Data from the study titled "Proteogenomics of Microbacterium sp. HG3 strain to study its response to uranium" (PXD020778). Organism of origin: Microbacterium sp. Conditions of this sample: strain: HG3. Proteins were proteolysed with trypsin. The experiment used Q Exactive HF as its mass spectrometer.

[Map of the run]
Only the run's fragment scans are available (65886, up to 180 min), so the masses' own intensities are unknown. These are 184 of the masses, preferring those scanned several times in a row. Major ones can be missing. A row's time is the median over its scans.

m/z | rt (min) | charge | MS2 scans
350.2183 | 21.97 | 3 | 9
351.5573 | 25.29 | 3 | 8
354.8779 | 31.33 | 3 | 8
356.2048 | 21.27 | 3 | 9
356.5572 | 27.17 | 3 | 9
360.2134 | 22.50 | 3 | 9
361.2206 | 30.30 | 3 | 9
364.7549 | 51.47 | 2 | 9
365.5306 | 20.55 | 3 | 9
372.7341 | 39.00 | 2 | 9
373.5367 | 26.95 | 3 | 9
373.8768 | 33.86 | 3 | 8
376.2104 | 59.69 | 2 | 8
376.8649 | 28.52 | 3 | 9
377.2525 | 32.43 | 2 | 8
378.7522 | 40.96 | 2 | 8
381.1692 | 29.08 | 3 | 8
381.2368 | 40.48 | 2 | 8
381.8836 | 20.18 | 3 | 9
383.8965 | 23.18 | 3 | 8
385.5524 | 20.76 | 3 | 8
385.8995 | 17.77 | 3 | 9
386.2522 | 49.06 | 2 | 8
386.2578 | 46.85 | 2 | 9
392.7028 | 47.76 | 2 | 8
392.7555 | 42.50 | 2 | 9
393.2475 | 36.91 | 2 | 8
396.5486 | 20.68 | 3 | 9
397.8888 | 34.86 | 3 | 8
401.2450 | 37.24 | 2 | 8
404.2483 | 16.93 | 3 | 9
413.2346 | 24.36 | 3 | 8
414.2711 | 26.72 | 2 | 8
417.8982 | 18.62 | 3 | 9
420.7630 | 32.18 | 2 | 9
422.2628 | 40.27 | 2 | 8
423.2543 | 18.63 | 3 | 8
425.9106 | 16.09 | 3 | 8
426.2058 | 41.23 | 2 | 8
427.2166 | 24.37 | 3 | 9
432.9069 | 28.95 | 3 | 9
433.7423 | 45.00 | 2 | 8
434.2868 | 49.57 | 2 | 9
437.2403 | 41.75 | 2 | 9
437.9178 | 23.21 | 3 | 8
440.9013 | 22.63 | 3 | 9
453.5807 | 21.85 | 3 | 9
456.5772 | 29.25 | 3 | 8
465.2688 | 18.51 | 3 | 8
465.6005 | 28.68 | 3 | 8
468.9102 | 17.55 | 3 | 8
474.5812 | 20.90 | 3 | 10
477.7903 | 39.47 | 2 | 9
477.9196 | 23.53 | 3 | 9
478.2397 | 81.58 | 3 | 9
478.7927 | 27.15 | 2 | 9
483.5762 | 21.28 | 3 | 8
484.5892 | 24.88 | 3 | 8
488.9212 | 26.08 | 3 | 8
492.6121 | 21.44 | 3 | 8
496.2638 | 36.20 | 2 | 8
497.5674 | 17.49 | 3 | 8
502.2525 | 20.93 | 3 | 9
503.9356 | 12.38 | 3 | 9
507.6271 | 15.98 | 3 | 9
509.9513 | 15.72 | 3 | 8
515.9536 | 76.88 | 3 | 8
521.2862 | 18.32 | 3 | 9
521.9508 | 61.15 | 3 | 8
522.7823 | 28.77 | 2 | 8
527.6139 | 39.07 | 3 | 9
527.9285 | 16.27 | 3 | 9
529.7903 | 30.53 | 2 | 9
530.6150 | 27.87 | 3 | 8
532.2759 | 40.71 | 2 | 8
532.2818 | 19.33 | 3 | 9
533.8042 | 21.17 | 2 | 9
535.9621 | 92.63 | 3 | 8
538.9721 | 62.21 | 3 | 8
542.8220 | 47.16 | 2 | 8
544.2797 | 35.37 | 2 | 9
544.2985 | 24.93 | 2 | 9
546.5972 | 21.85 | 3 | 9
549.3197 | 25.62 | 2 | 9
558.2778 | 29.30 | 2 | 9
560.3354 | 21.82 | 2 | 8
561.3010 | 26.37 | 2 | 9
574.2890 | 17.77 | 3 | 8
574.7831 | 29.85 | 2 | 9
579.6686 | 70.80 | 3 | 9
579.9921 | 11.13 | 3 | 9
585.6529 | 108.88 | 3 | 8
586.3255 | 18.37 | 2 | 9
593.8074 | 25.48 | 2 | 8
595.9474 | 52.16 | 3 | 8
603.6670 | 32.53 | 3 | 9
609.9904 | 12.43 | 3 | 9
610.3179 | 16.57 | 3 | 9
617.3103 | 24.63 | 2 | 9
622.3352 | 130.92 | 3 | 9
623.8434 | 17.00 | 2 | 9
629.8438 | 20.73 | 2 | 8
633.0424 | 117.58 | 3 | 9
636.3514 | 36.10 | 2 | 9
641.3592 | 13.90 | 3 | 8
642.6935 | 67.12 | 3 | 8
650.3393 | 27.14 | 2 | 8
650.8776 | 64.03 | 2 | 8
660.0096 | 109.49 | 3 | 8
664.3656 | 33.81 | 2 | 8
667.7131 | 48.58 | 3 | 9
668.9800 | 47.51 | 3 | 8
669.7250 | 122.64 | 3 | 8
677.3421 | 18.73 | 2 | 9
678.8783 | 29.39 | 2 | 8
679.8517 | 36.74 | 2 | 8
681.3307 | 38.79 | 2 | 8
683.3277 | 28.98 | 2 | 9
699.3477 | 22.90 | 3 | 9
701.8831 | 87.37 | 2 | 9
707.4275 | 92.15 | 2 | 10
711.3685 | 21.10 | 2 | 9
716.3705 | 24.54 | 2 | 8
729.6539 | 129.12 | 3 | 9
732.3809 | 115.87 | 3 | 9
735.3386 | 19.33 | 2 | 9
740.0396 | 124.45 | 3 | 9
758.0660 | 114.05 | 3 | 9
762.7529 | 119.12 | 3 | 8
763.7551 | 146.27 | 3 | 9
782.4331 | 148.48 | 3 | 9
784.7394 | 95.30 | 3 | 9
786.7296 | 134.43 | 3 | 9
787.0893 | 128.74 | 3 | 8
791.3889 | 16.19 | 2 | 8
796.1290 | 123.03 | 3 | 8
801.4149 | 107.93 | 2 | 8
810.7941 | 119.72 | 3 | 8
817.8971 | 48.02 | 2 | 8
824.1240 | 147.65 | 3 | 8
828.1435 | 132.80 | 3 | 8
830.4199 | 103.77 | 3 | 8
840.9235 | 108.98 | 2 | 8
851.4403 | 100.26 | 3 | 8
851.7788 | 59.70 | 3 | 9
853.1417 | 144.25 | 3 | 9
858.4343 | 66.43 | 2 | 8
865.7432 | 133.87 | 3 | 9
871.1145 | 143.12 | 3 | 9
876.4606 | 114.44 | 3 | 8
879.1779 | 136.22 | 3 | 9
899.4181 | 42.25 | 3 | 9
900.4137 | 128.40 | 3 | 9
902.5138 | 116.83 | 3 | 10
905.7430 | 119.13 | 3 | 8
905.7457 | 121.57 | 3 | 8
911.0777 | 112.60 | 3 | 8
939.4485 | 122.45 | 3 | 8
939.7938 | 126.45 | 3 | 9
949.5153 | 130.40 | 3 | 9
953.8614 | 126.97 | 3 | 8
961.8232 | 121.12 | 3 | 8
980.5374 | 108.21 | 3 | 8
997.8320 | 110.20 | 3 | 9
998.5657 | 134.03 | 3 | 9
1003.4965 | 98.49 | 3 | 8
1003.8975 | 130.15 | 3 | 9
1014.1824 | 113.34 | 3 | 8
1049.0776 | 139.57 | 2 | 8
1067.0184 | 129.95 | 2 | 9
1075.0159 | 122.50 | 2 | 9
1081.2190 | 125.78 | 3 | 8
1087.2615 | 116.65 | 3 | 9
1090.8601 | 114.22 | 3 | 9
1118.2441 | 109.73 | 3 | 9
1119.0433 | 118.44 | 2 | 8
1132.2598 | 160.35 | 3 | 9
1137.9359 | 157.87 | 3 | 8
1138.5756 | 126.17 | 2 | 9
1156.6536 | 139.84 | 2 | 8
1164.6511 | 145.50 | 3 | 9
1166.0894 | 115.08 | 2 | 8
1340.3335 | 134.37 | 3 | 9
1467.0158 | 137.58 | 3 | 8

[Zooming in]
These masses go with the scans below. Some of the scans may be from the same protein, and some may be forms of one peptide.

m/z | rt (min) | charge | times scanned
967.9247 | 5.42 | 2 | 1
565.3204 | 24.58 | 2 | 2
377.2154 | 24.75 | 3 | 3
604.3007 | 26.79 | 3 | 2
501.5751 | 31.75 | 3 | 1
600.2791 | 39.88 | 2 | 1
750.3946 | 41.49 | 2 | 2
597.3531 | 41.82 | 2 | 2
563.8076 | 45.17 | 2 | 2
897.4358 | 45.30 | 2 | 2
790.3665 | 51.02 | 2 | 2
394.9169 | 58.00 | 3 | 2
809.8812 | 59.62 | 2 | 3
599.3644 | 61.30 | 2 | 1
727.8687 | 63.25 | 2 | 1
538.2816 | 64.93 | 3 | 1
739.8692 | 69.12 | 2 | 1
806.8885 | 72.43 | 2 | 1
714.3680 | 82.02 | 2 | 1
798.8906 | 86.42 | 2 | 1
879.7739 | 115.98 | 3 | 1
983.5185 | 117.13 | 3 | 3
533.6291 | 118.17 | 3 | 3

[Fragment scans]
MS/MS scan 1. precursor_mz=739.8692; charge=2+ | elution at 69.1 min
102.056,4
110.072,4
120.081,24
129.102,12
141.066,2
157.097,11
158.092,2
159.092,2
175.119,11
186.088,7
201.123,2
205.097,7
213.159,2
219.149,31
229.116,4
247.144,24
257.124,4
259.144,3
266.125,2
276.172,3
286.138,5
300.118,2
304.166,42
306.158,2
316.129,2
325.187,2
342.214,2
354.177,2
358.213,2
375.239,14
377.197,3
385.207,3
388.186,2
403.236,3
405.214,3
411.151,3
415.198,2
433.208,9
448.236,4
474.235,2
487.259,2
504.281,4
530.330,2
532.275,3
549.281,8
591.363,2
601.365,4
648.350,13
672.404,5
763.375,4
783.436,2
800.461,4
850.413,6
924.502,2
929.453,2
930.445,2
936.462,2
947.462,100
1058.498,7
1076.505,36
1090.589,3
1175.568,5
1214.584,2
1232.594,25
Rank 1: VFGVEPSDVTAAMR
Probability correct: 0.99
Runners-up: -
Ions assigned:
  102.06 imm. E
  120.08 imm. F
  129.10 int(GV-CO)
  157.10 int(GV)
  158.09 y1-NH3
  175.12 y1
  201.12 int(VT)
  205.10 int(FG)
  219.15 a2
  229.12 int(VE)
  247.14 b2
  276.17 a3
  286.14 int(GVE)
  300.12 int(PSD)
  304.17 b3
  306.16 y2
  375.24 a4
  377.20 y3
  403.24 b4
  433.21 int(FGVE)
  448.24 y4
  474.24 y9^2+
  504.28 a5
  532.28 b5
  549.28 y5
  648.35 y6
  763.38 y7
  850.41 y8
  929.45 y9-H2O
  947.46 y9
  1058.50 y10-H2O
  1076.51 y10
  1175.57 y11
  1214.58 y12-H2O
  1232.59 y12

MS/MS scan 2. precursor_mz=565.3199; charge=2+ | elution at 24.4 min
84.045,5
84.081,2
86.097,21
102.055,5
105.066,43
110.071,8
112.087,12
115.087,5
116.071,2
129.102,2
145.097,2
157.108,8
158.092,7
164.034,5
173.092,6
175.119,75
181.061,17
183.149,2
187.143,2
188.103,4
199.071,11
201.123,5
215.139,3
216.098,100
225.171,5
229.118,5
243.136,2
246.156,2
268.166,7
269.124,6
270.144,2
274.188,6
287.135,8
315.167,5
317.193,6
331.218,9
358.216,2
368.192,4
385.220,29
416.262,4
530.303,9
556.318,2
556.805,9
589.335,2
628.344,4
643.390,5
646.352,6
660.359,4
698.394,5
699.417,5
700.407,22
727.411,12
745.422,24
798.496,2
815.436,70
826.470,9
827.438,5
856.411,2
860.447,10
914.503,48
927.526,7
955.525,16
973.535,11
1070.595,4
Rank 1: RIDVGSVVER
Probability correct: 0.99
Runners-up: -
From: Flagellar biosynthesis protein (F6W70_08915, A0AAD4A0D7, Microbacterium maritypicum)
Ions assigned:
  84.05 imm. E-H2O
  86.10 imm. L/I
  102.06 imm. E
  112.09 imm. R-NH3
  157.11 y1-H2O
  158.09 y1-NH3
  175.12 y1
  287.14 y2-NH3
  315.17 y6-NH3^2+
  368.19 b3-NH3
  385.22 b3
  556.32 precursor-H2O^2+
  556.81 precursor-NH3^2+
  589.34 y5
  628.34 b6
  646.35 y6
  699.42 a7
  727.41 b7
  745.42 y7
  860.45 y8
  927.53 a9
  955.53 b9
  973.54 y9

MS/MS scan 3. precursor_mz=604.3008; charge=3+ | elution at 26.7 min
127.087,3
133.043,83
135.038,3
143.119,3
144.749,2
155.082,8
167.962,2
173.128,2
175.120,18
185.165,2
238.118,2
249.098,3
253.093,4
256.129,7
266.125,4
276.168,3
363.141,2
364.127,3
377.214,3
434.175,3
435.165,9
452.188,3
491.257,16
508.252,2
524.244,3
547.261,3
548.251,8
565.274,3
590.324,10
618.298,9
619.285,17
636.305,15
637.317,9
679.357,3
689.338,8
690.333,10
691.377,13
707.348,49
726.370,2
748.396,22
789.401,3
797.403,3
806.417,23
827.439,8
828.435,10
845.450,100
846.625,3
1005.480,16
Rank 1: QHDALAAVC[+57.0215]PGTVNTTR
Probability correct: 0.99
Runners-up: -
From: Flagellar biosynthesis protein (F6W70_08915, A0AAD4A0D7, Microbacterium maritypicum)
Ions assigned:
  127.09 int(PG-CO)
  133.04 imm. C(cam)
  155.08 int(PG)
  175.12 y1
  238.12 int(PGT-H2O)
  249.10 b2-NH3
  253.09 int(HD)
  256.13 int(PGT)
  266.13 b2
  276.17 y2
  363.14 b3-H2O
  364.13 b3-NH3
  377.21 y3
  434.18 b4-H2O
  435.17 b4-NH3
  452.19 b4
  491.26 y4
  547.26 b5-H2O
  548.25 b5-NH3
  565.27 b5
  590.32 y5
  618.30 b6-H2O
  619.29 b6-NH3
  636.31 b6
  679.36 a7
  689.34 b7-H2O
  691.38 y6
  707.35 b7
  748.40 y7
  789.40 b8-NH3
  806.42 b8
  827.44 y8-H2O
  828.44 y8-NH3
  845.45 y8
  1005.48 y9

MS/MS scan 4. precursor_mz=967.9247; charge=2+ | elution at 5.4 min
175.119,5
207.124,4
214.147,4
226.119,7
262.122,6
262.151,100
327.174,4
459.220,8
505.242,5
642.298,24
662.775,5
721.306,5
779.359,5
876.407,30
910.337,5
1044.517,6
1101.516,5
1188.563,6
Rank 1: SEGSDAQASGPAPHHQDSR as its M+1 isotope
Probability correct: 0.99
Runners-up: -
Ions assigned:
  175.12 y1
  226.12 int(GPA)
  262.15 y2
  505.24 y4
  642.30 y5
  779.36 y6
  876.41 y7
  1044.52 y9
  1101.52 y10
  1188.56 y11

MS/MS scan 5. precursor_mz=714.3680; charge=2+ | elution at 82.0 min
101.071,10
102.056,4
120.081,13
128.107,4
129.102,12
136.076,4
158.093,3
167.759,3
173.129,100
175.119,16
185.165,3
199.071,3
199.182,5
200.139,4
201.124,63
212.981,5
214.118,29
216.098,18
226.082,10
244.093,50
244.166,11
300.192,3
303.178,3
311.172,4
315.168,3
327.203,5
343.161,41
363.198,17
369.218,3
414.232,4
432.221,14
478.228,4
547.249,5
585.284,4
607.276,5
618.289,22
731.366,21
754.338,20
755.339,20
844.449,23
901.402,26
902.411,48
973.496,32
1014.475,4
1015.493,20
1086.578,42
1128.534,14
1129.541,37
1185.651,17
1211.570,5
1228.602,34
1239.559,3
Rank 1: TVVNLFFEDSTR
Probability correct: 0.90
Runners-up: -
From: Aspartate carbamoyltransferase catalytic subunit (NMQ05_08820, A0ACD4BAG2, Microbacterium maritypicum)
Ions assigned:
  102.06 imm. E
  120.08 imm. F
  158.09 y1-NH3
  173.13 a2
  175.12 y1
  201.12 b2
  300.19 b3
  327.20 int(VNL)
  363.20 y3
  414.23 b4
  478.23 y4
  607.28 y5
  754.34 y6
  901.40 y7
  1014.48 y8
  1128.53 y9

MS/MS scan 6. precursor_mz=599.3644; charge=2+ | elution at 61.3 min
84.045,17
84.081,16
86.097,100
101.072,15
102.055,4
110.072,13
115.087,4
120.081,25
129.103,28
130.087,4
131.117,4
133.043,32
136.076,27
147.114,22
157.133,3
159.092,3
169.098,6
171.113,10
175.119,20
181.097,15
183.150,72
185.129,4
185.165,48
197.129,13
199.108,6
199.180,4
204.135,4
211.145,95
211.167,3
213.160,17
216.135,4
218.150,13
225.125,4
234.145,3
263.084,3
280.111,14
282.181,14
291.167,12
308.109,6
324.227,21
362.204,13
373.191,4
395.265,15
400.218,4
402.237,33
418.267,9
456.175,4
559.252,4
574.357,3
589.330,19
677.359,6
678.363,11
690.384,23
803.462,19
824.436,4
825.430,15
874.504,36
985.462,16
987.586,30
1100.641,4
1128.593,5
Rank 1: PLIALTGGIASGK
Probability correct: 0.90
Runners-up: PLLALTGGIASGK (0.10)
From: Dephospho-CoA kinase (coaE, A0A4Y3QPG7, Microbacterium testaceum)
Ions assigned (top candidate):
  84.08 imm. K-NH3
  86.10 imm. L/I
  129.10 y1-H2O
  130.09 y1-NH3
  147.11 y1
  157.13 int(IA-CO)
  171.11 int(GI)
  183.15 a2
  185.13 int(IA)
  204.14 y2
  211.15 b2
  291.17 y3
  324.23 b3
  362.20 y4
  395.27 b4
  402.24 y9^2+
  589.33 y7
  690.38 y8
  803.46 y9
  874.50 y10
  987.59 y11

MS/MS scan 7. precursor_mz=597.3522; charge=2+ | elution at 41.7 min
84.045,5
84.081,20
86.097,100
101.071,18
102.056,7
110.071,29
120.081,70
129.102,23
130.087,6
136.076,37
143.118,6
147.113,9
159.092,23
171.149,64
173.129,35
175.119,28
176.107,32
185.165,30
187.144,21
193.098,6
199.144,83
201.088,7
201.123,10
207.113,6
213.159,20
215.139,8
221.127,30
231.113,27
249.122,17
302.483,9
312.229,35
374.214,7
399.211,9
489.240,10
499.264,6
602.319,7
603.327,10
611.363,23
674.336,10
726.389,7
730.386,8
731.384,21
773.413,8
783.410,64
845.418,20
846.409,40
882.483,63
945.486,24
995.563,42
Rank 1: VVIVGDVLHSR
Probability correct: 0.99
Runners-up: -
From: Aspartate carbamoyltransferase catalytic subunit (NMQ05_08820, A0ACD4BAG2, Microbacterium maritypicum)
Ions assigned:
  86.10 imm. L/I
  110.07 imm. H
  171.15 a2
  175.12 y1
  185.17 int(VI-CO)
  199.14 b2
  213.16 int(VI)
  312.23 b3
  399.21 y3
  611.36 y5
  726.39 y6
  783.41 y7
  882.48 y8
  995.56 y9

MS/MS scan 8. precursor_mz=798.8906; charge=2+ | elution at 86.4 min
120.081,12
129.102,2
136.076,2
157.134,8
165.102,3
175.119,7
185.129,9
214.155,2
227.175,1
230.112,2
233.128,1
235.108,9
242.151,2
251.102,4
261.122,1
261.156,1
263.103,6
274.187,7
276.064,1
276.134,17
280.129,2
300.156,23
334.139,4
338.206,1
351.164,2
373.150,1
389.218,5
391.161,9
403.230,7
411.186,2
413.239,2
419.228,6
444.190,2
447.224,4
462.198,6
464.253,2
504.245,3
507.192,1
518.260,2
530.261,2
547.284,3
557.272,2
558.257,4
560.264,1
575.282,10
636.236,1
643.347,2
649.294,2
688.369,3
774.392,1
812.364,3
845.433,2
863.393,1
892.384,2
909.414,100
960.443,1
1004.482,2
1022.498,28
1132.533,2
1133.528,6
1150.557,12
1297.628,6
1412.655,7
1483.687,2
Rank 1: IADFQLPYMDEVR
Probability correct: 0.99
Runners-up: -
From: Flagellar biosynthesis protein (F6W70_08915, A0AAD4A0D7, Microbacterium maritypicum)
Ions assigned:
  120.08 imm. F
  136.08 imm. Y
  157.13 a2
  175.12 y1
  185.13 b2
  214.16 int(QL-CO)
  233.13 int(PY-CO)
  235.11 int(DF-CO)
  242.15 int(QL)
  261.12 int(PY)
  263.10 int(DF)
  274.19 y2
  276.13 int(FQ)
  300.16 b3
  334.14 int(ADF)
  389.22 int(FQL)
  391.16 int(DFQ)
  403.23 y3
  419.23 a4
  447.22 b4
  462.20 int(ADFQ)
  504.25 int(DFQL)
  507.19 int(PYMD)
  518.26 y4
  547.28 a5
  557.27 b5-H2O
  558.26 b5-NH3
  575.28 b5
  636.24 int(PYMDE)
  649.29 y5
  688.37 b6
  812.36 y6
  892.38 y7-NH3
  909.41 y7
  1004.48 y8-H2O
  1022.50 y8
  1133.53 y9-NH3
  1150.56 y9
  1297.63 y10
  1412.66 y11
  1483.69 y12

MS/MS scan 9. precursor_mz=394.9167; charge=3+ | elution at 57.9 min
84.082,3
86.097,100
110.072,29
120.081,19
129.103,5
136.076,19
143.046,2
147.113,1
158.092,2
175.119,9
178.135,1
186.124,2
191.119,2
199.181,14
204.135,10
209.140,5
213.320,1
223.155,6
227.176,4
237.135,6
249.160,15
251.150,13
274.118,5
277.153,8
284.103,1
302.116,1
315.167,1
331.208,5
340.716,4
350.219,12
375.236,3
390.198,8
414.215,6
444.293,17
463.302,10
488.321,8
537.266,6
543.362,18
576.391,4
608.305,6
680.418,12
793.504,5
Rank 1: ILYLHVIGVR
Probability correct: 0.99
Runners-up: -
From: Na+/H+ antiporter subunit E (NMQ05_00320, A0ACD4B6K7, Microbacterium maritypicum)
Ions assigned:
  86.10 imm. L/I
  110.07 imm. H
  136.08 imm. Y
  158.09 y1-NH3
  175.12 y1
  199.18 a2
  209.14 int(HV-CO)
  227.18 b2
  237.14 int(HV)
  249.16 int(LY-CO)
  277.15 int(LY)
  331.21 y3
  340.72 y6^2+
  414.22 int(YLH)
  444.29 y4
  543.36 y5
  680.42 y6
  793.50 y7
Likely also present: HLVLLAFGEGK (3+, m/z 395.23): y1 147.11, y2 204.14, b2 251.15, b3 350.22, y4 390.20, b4 463.30, y5 537.27, b5 576.39, y6 608.31

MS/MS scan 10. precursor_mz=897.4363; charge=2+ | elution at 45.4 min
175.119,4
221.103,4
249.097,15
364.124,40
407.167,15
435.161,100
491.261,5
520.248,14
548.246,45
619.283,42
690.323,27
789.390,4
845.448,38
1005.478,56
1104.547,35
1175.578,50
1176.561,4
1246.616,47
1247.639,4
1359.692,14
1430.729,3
Against scan 3, this peptide measures about 17.02 Da lighter. Shared peaks include that scan's y1, y4, y8 and y9. Shifted by that mass: scan 3's b2 to 249.10, b4 to 435.16, b5 to 548.25, b6 to 619.28, b7 to 690.32.
Rank 1: [-17.0265]-QHDALAAVC[+57.0215]PGTVNTTR
Probability correct: 0.99
Runners-up: -
From: Flagellar biosynthesis protein (F6W70_08915, A0AAD4A0D7, Microbacterium maritypicum)
Ions assigned:
  175.12 y1
  221.10 a2
  249.10 b2
  364.12 b3
  407.17 a4
  435.16 b4
  491.26 y4
  520.25 a5
  548.25 b5
  619.28 b6
  690.32 b7
  789.39 b8
  845.45 y8
  1005.48 y9
  1104.55 y10
  1175.58 y11
  1246.62 y12
  1359.69 y13
  1430.73 y14

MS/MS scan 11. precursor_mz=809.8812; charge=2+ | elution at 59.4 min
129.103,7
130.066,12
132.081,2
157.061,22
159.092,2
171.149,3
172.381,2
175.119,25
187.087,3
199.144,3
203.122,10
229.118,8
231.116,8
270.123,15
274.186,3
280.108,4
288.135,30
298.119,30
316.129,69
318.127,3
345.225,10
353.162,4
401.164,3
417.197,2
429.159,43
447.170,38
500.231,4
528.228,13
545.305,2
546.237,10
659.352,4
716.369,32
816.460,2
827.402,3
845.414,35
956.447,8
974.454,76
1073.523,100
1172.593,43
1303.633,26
Rank 1: EWMVVEEGNAEAVR
Probability correct: 0.99
Runners-up: -
From: a variant or close relative of Flagellar biosynthesis protein (F6W70_08915, A0AAD4A0D7, Microbacterium maritypicum)
Ions assigned:
  159.09 imm. W
  171.15 int(VV-CO)
  175.12 y1
  199.14 int(VV)
  203.12 int(MV-CO)
  229.12 int(VE)
  231.12 int(MV)
  274.19 y2
  288.14 a2
  298.12 b2-H2O
  316.13 b2
  318.13 int(WM)
  345.23 y3
  417.20 int(WMV)
  429.16 b3-H2O
  447.17 b3
  528.23 b4-H2O
  545.31 y5
  546.24 b4
  659.35 y6
  716.37 y7
  827.40 y8-H2O
  845.41 y8
  956.45 y9-H2O
  974.45 y9
  1073.52 y10
  1172.59 y11
  1303.63 y12

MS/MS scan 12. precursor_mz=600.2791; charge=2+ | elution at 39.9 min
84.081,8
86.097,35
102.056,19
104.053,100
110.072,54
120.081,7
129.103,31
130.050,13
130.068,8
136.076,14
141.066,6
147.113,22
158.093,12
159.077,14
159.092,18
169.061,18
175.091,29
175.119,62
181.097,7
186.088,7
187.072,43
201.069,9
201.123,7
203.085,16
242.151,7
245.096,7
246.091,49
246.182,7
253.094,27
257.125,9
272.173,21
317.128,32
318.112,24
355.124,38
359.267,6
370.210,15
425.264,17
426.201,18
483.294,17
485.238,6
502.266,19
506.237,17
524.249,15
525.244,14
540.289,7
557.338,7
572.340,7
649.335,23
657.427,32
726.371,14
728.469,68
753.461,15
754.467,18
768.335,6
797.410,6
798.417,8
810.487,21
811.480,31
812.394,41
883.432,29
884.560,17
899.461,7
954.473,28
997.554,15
Rank 1: MNAAYFPTER
Probability correct: 0.99
Runners-up: -
From: Aspartate carbamoyltransferase catalytic subunit (NMQ05_08820, A0ACD4BAG2, Microbacterium maritypicum)
Ions assigned:
  102.06 imm. E
  104.05 imm. M
  120.08 imm. F
  136.08 imm. Y
  158.09 y1-NH3
  175.12 y1
  246.09 b2
  257.13 int(NAA)
  317.13 b3
  485.24 y4-NH3
  502.27 y4
  649.34 y5
  812.39 y6
  883.43 y7
  954.47 y8
Likely also present: EGEGVAAQVLVK (2+, m/z 600.34): y1 147.11, b2 187.07, y2 246.18, y3 359.27, y6 657.43, y7 728.47, y9 884.56

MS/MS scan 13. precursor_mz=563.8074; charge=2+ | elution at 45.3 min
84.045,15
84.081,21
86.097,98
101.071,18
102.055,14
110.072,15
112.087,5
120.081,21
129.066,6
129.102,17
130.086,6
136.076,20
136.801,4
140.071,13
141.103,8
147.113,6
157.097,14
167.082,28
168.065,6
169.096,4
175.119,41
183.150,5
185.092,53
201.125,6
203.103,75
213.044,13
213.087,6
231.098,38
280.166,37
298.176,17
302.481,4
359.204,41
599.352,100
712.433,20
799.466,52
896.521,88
Rank 1: TEPSLPEVVR
Probability correct: 0.99
Runners-up: -
Ions assigned:
  84.05 imm. E-H2O
  86.10 imm. L/I
  102.06 imm. E
  112.09 imm. R-NH3
  157.10 int(PS-CO)
  167.08 int(PS-H2O)
  175.12 y1
  185.09 int(PS)
  201.13 int(SL)
  203.10 a2
  213.09 b2-H2O
  231.10 b2
  280.17 int(PSL-H2O)
  298.18 int(PSL)
  599.35 y5
  712.43 y6
  799.47 y7
  896.52 y8

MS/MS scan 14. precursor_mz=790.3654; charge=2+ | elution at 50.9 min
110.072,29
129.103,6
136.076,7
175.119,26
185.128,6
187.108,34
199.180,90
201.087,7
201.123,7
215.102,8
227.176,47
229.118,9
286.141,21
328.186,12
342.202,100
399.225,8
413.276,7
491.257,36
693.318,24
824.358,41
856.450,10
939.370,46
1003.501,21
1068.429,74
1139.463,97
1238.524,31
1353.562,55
Rank 1: ILDVAEDMSDTQSR
Probability correct: 0.98
Runners-up: -
From: Aspartate carbamoyltransferase catalytic subunit (NMQ05_08820, A0ACD4BAG2, Microbacterium maritypicum)
Ions assigned:
  175.12 y1
  187.11 int(DV-CO)
  199.18 a2
  201.09 int(AE)
  201.12 int(LD-CO)
  215.10 int(DV)
  227.18 b2
  229.12 int(LD)
  286.14 int(DVA)
  328.19 int(LDV)
  342.20 b3
  399.23 int(LDVA)
  491.26 y4
  693.32 y6
  824.36 y7
  1068.43 y9
  1139.46 y10
  1238.52 y11
  1353.56 y12

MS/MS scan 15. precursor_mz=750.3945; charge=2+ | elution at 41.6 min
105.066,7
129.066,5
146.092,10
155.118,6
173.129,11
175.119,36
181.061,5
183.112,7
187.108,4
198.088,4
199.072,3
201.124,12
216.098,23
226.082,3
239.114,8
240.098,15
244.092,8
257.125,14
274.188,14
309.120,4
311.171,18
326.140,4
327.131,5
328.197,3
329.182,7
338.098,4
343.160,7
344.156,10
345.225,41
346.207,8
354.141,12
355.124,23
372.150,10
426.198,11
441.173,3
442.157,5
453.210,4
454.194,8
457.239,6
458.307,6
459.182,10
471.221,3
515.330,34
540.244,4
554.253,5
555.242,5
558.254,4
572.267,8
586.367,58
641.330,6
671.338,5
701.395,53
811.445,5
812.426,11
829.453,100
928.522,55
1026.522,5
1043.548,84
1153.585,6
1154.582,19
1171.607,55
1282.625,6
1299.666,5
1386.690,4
Rank 1: LSQQDVQDAGIAVR
Probability correct: 0.99
Runners-up: -
Ions assigned:
  129.07 int(AG)
  173.13 a2
  175.12 y1
  183.11 b2-H2O
  198.09 int(SQ-H2O)
  201.12 b2
  216.10 int(SQ)
  244.09 int(QD)
  257.13 int(QQ)
  274.19 y2
  311.17 b3-H2O
  328.20 y3-NH3
  329.18 b3
  343.16 int(QDV)
  344.16 int(SQQ)
  345.23 y3
  372.15 int(QQD)
  457.24 b4
  458.31 y4
  459.18 int(SQQD)
  471.22 int(QQDV)
  515.33 y5
  554.25 b5-H2O
  555.24 b5-NH3
  572.27 b5
  586.37 y6
  641.33 y12-H2O^2+
  671.34 b6
  701.40 y7
  811.45 y8-H2O
  812.43 y8-NH3
  829.45 y8
  928.52 y9
  1026.52 y10-NH3
  1043.55 y10
  1154.58 y11-NH3
  1171.61 y11
  1299.67 y12
  1386.69 y13

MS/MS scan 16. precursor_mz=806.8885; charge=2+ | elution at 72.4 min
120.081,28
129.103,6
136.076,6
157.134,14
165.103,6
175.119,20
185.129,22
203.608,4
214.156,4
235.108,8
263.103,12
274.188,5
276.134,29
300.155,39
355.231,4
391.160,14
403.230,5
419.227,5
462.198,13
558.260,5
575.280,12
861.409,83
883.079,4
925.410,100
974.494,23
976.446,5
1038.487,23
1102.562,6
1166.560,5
Compared with scan 8, the neutral mass is about 16.00 Da heavier. Shared peaks include that scan's b2, b3, b5, y1, y2 and y3. Moved by the same mass: scan 8's y7 to 925.41, y8 to 1038.49, y9 to 1166.56.
Rank 1: IADFQLPYM[+15.9949]DEVR
Probability correct: 0.99
Runners-up: -
From: Flagellar biosynthesis protein (F6W70_08915, A0AAD4A0D7, Microbacterium maritypicum)
Ions assigned:
  120.08 imm. F
  136.08 imm. Y
  157.13 a2
  175.12 y1
  185.13 b2
  235.11 int(DF-CO)
  263.10 int(DF)
  274.19 y2
  276.13 int(FQ)
  300.16 b3
  391.16 int(DFQ)
  403.23 y3
  462.20 int(ADFQ)
  558.26 b5-NH3
  575.28 b5
  861.41 y7-CH4SO
  925.41 y7
  974.49 y8-CH4SO
  1038.49 y8
  1166.56 y9

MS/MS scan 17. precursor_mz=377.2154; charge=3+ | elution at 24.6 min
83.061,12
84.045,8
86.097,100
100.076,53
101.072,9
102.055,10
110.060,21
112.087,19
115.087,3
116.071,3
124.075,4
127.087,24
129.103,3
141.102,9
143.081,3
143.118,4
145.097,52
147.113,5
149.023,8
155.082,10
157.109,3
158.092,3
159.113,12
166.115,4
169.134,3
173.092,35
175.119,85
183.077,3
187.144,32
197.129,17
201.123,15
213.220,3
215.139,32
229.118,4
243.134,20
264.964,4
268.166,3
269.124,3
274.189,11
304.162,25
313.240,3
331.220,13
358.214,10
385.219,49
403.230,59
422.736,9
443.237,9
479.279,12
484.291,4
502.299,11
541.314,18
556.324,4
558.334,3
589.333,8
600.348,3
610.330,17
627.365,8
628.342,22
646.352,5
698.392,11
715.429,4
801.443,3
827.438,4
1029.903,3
Same neutral mass as scan 2, in a different charge state and at about the same time. Recurring here: scan 2's b3, b6, y1, y5 and y6.
Rank 1: RIDVGSVVER
Probability correct: 0.99
Runners-up: -
From: Flagellar biosynthesis protein (F6W70_08915, A0AAD4A0D7, Microbacterium maritypicum)
Ions assigned:
  84.05 imm. E-H2O
  86.10 imm. L/I
  102.06 imm. E
  112.09 imm. R-NH3
  127.09 b2-NH3^2+
  157.11 y1-H2O
  158.09 y1-NH3
  175.12 y1
  201.12 int(ID-CO)
  229.12 int(ID)
  304.16 y2
  385.22 b3
  403.23 y3
  484.29 b4
  502.30 y4
  541.31 b5
  589.33 y5
  600.35 a6
  610.33 b6-H2O
  628.34 b6
  646.35 y6

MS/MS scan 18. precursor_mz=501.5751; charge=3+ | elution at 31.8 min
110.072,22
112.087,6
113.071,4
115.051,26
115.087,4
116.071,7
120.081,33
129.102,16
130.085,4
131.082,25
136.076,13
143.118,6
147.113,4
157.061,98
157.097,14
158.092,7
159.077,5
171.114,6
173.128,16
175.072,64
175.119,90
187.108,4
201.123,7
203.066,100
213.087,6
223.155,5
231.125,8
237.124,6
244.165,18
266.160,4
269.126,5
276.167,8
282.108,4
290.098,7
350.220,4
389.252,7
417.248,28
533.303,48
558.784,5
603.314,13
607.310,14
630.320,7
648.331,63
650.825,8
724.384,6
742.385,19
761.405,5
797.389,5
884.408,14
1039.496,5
Rank 1: SDSPDEIRADIER
Probability correct: 0.99
Runners-up: -
From: DUF3618 domain-containing protein (MLI01_31990, A0A4Y4BD85, Microbacterium maritypicum)
Ions assigned:
  112.09 imm. R-NH3
  158.09 y1-NH3
  175.07 a2
  175.12 y1
  203.07 b2
  290.10 b3
  417.25 y3
  558.78 y9^2+
  603.31 y5
  607.31 y10^2+
  650.83 y11^2+
  742.39 y6-NH3

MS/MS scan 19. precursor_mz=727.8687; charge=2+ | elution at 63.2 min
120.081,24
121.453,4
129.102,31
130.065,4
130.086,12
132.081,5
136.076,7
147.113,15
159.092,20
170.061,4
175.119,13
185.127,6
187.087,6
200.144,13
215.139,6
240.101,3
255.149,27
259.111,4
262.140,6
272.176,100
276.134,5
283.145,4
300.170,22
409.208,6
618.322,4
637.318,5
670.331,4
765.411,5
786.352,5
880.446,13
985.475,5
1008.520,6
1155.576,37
Rank 1: WIFQDKVEFDK
Probability correct: 0.99
Runners-up: -
From: Flagellar biosynthesis protein (F6W70_08915, A0AAD4A0D7, Microbacterium maritypicum)
Ions assigned:
  120.08 imm. F
  129.10 y1-H2O
  130.09 y1-NH3
  147.11 y1
  159.09 imm. W
  262.14 y2
  272.18 a2
  276.13 int(FQ)
  300.17 b2
  409.21 y3
  637.32 y5
  765.41 y6
  880.45 y7
  1155.58 y9

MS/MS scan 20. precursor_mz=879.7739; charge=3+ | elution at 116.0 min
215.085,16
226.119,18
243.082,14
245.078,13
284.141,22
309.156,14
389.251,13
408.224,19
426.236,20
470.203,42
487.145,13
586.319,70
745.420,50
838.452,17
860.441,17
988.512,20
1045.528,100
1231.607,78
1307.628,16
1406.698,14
Rank 1: PQTVPAPFPWADVWGQDAAVDTLR
Probability correct: 0.90
Runners-up: -
From: DNA polymerase III subunit delta (NMQ05_13855, A0ACD4B3F4, Microbacterium maritypicum)
Ions assigned:
  226.12 b2
  284.14 int(PW)
  309.16 b3-H2O
  389.25 y3
  408.22 b4-H2O
  426.24 b4
  470.20 int(PWAD)
  586.32 y5-NH3
  745.42 y7
  838.45 b8
  860.44 y8
  988.51 y9
  1045.53 y10
  1231.61 y11
  1307.63 b12
  1406.70 b13

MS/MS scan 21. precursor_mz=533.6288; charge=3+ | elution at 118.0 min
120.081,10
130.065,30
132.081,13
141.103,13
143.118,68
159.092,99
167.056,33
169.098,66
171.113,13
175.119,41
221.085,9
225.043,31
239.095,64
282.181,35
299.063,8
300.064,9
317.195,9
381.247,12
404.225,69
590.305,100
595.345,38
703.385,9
Rank 1: AVPAIVVDMLWSAAR
Probability correct: 0.90
Runners-up: -
From: Flagellar biosynthesis protein (F6W70_08915, A0AAD4A0D7, Microbacterium maritypicum)
Ions assigned:
  141.10 int(PA-CO)
  143.12 a2
  159.09 imm. W
  169.10 int(PA)
  171.11 b2
  175.12 y1
  282.18 int(PAI)
  317.20 y3
  381.25 int(VPAI)
  404.23 y4
  590.31 y5
  595.35 int(PAIVVD)
  703.39 y6

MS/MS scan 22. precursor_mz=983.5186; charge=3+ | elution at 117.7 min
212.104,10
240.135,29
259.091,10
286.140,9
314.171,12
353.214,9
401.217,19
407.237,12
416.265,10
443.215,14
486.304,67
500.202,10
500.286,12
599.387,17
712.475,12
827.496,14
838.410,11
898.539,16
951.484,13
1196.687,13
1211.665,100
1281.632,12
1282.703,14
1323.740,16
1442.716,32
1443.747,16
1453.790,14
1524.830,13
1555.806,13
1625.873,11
Rank 1: ALEEPPEQTVWILC[+57.0215]APSEADLLPTIR
Probability correct: 0.90
Runners-up: -
From: DNA polymerase III subunit delta (NMQ05_13855, A0ACD4B3F4, Microbacterium maritypicum)
Ions assigned:
  259.09 int(EE)
  314.17 b3
  443.22 b4
  486.30 y4
  500.20 int(PSEAD)
  500.29 int(TVWI)
  599.39 y5
  712.48 y6
  827.50 y7
  898.54 y8
  1211.67 y11
  1282.70 y12
  1442.72 y13
  1555.81 y14

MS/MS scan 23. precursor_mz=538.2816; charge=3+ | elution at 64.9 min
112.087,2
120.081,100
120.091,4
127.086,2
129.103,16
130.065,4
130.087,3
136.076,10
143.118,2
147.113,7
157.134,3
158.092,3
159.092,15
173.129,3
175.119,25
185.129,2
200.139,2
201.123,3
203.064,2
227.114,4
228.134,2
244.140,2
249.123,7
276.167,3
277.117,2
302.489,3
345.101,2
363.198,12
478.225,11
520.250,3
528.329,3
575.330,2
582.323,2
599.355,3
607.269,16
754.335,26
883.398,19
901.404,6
Relative to scan 5, the neutral mass is about 185.10 Da heavier. Recurring here: that scan's y1, y3, y4, y5, y6 and y7.
Rank 1: GKTVVNLFFEDSTR
Probability correct: 0.99
Runners-up: -
From: Aspartate carbamoyltransferase catalytic subunit (NMQ05_08820, A0ACD4BAG2, Microbacterium maritypicum)
Ions assigned:
  112.09 imm. R-NH3
  120.08 imm. F
  158.09 y1-NH3
  173.13 int(TV-CO)
  175.12 y1
  200.14 int(NL-CO)
  201.12 int(TV)
  228.13 int(NL)
  249.12 int(FE-CO)
  276.17 y2
  277.12 int(FE)
  363.20 y3
  478.23 y4
  582.32 b6-NH3
  599.36 b6
  607.27 y5
  754.34 y6
  883.40 y7-H2O
  901.40 y7

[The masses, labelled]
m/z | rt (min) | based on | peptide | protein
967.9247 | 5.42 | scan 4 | SEGSDAQASGPAPHHQDSR as its M+1 isotope | -
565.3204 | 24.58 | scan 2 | RIDVGSVVER | Flagellar biosynthesis protein (A0AAD4A0D7)
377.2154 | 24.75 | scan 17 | RIDVGSVVER | Flagellar biosynthesis protein (A0AAD4A0D7)
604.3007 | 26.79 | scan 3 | QHDALAAVC[+57.0215]PGTVNTTR | Flagellar biosynthesis protein (A0AAD4A0D7)
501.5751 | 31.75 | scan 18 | SDSPDEIRADIER | DUF3618 domain-containing protein (A0A4Y4BD85)
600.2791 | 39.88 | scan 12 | MNAAYFPTER | Aspartate carbamoyltransferase catalytic subunit (A0ACD4BAG2)
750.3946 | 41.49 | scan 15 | LSQQDVQDAGIAVR | -
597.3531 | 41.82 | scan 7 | VVIVGDVLHSR | Aspartate carbamoyltransferase catalytic subunit (A0ACD4BAG2)
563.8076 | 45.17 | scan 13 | TEPSLPEVVR | -
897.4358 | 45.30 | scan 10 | [-17.0265]-QHDALAAVC[+57.0215]PGTVNTTR | Flagellar biosynthesis protein (A0AAD4A0D7)
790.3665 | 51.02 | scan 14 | ILDVAEDMSDTQSR | Aspartate carbamoyltransferase catalytic subunit (A0ACD4BAG2)
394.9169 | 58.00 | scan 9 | ILYLHVIGVR | Na+/H+ antiporter subunit E (A0ACD4B6K7)
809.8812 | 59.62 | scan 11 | EWMVVEEGNAEAVR | a variant or close relative of Flagellar biosynthesis protein (A0AAD4A0D7)
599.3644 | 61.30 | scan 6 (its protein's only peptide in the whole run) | PLIALTGGIASGK | coaE (rests on one peptide)
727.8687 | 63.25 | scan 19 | WIFQDKVEFDK | Flagellar biosynthesis protein (A0AAD4A0D7)
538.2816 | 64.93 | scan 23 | GKTVVNLFFEDSTR | Aspartate carbamoyltransferase catalytic subunit (A0ACD4BAG2)
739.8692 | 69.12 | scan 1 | VFGVEPSDVTAAMR | -
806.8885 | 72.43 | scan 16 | IADFQLPYM[+15.9949]DEVR | Flagellar biosynthesis protein (A0AAD4A0D7)
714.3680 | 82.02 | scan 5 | TVVNLFFEDSTR | Aspartate carbamoyltransferase catalytic subunit (A0ACD4BAG2)
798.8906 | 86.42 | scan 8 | IADFQLPYMDEVR | Flagellar biosynthesis protein (A0AAD4A0D7)
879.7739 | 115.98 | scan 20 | PQTVPAPFPWADVWGQDAAVDTLR | DNA polymerase III subunit delta (A0ACD4B3F4)
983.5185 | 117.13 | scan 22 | ALEEPPEQTVWILC[+57.0215]APSEADLLPTIR | DNA polymerase III subunit delta (A0ACD4B3F4)
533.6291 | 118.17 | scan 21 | AVPAIVVDMLWSAAR | Flagellar biosynthesis protein (A0AAD4A0D7)

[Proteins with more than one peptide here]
- Scans 2, 3, 8, 10, 11, 16, 17, 19 and 21: 6 peptides of Flagellar biosynthesis protein (F6W70_08915, A0AAD4A0D7, Microbacterium maritypicum) or of its close relatives.
- Scans 5, 7, 12, 14 and 23: 5 peptides of Aspartate carbamoyltransferase catalytic subunit (NMQ05_08820, A0ACD4BAG2, Microbacterium maritypicum). These scans cover residues 18-31, 41-54, 164-174 and 235-244 of its 321 residues.
- Scans 20 and 22: 2 peptides of DNA polymerase III subunit delta (NMQ05_13855, A0ACD4B3F4, Microbacterium maritypicum). These scans cover residues 2-25 and 134-159 of its 385 residues.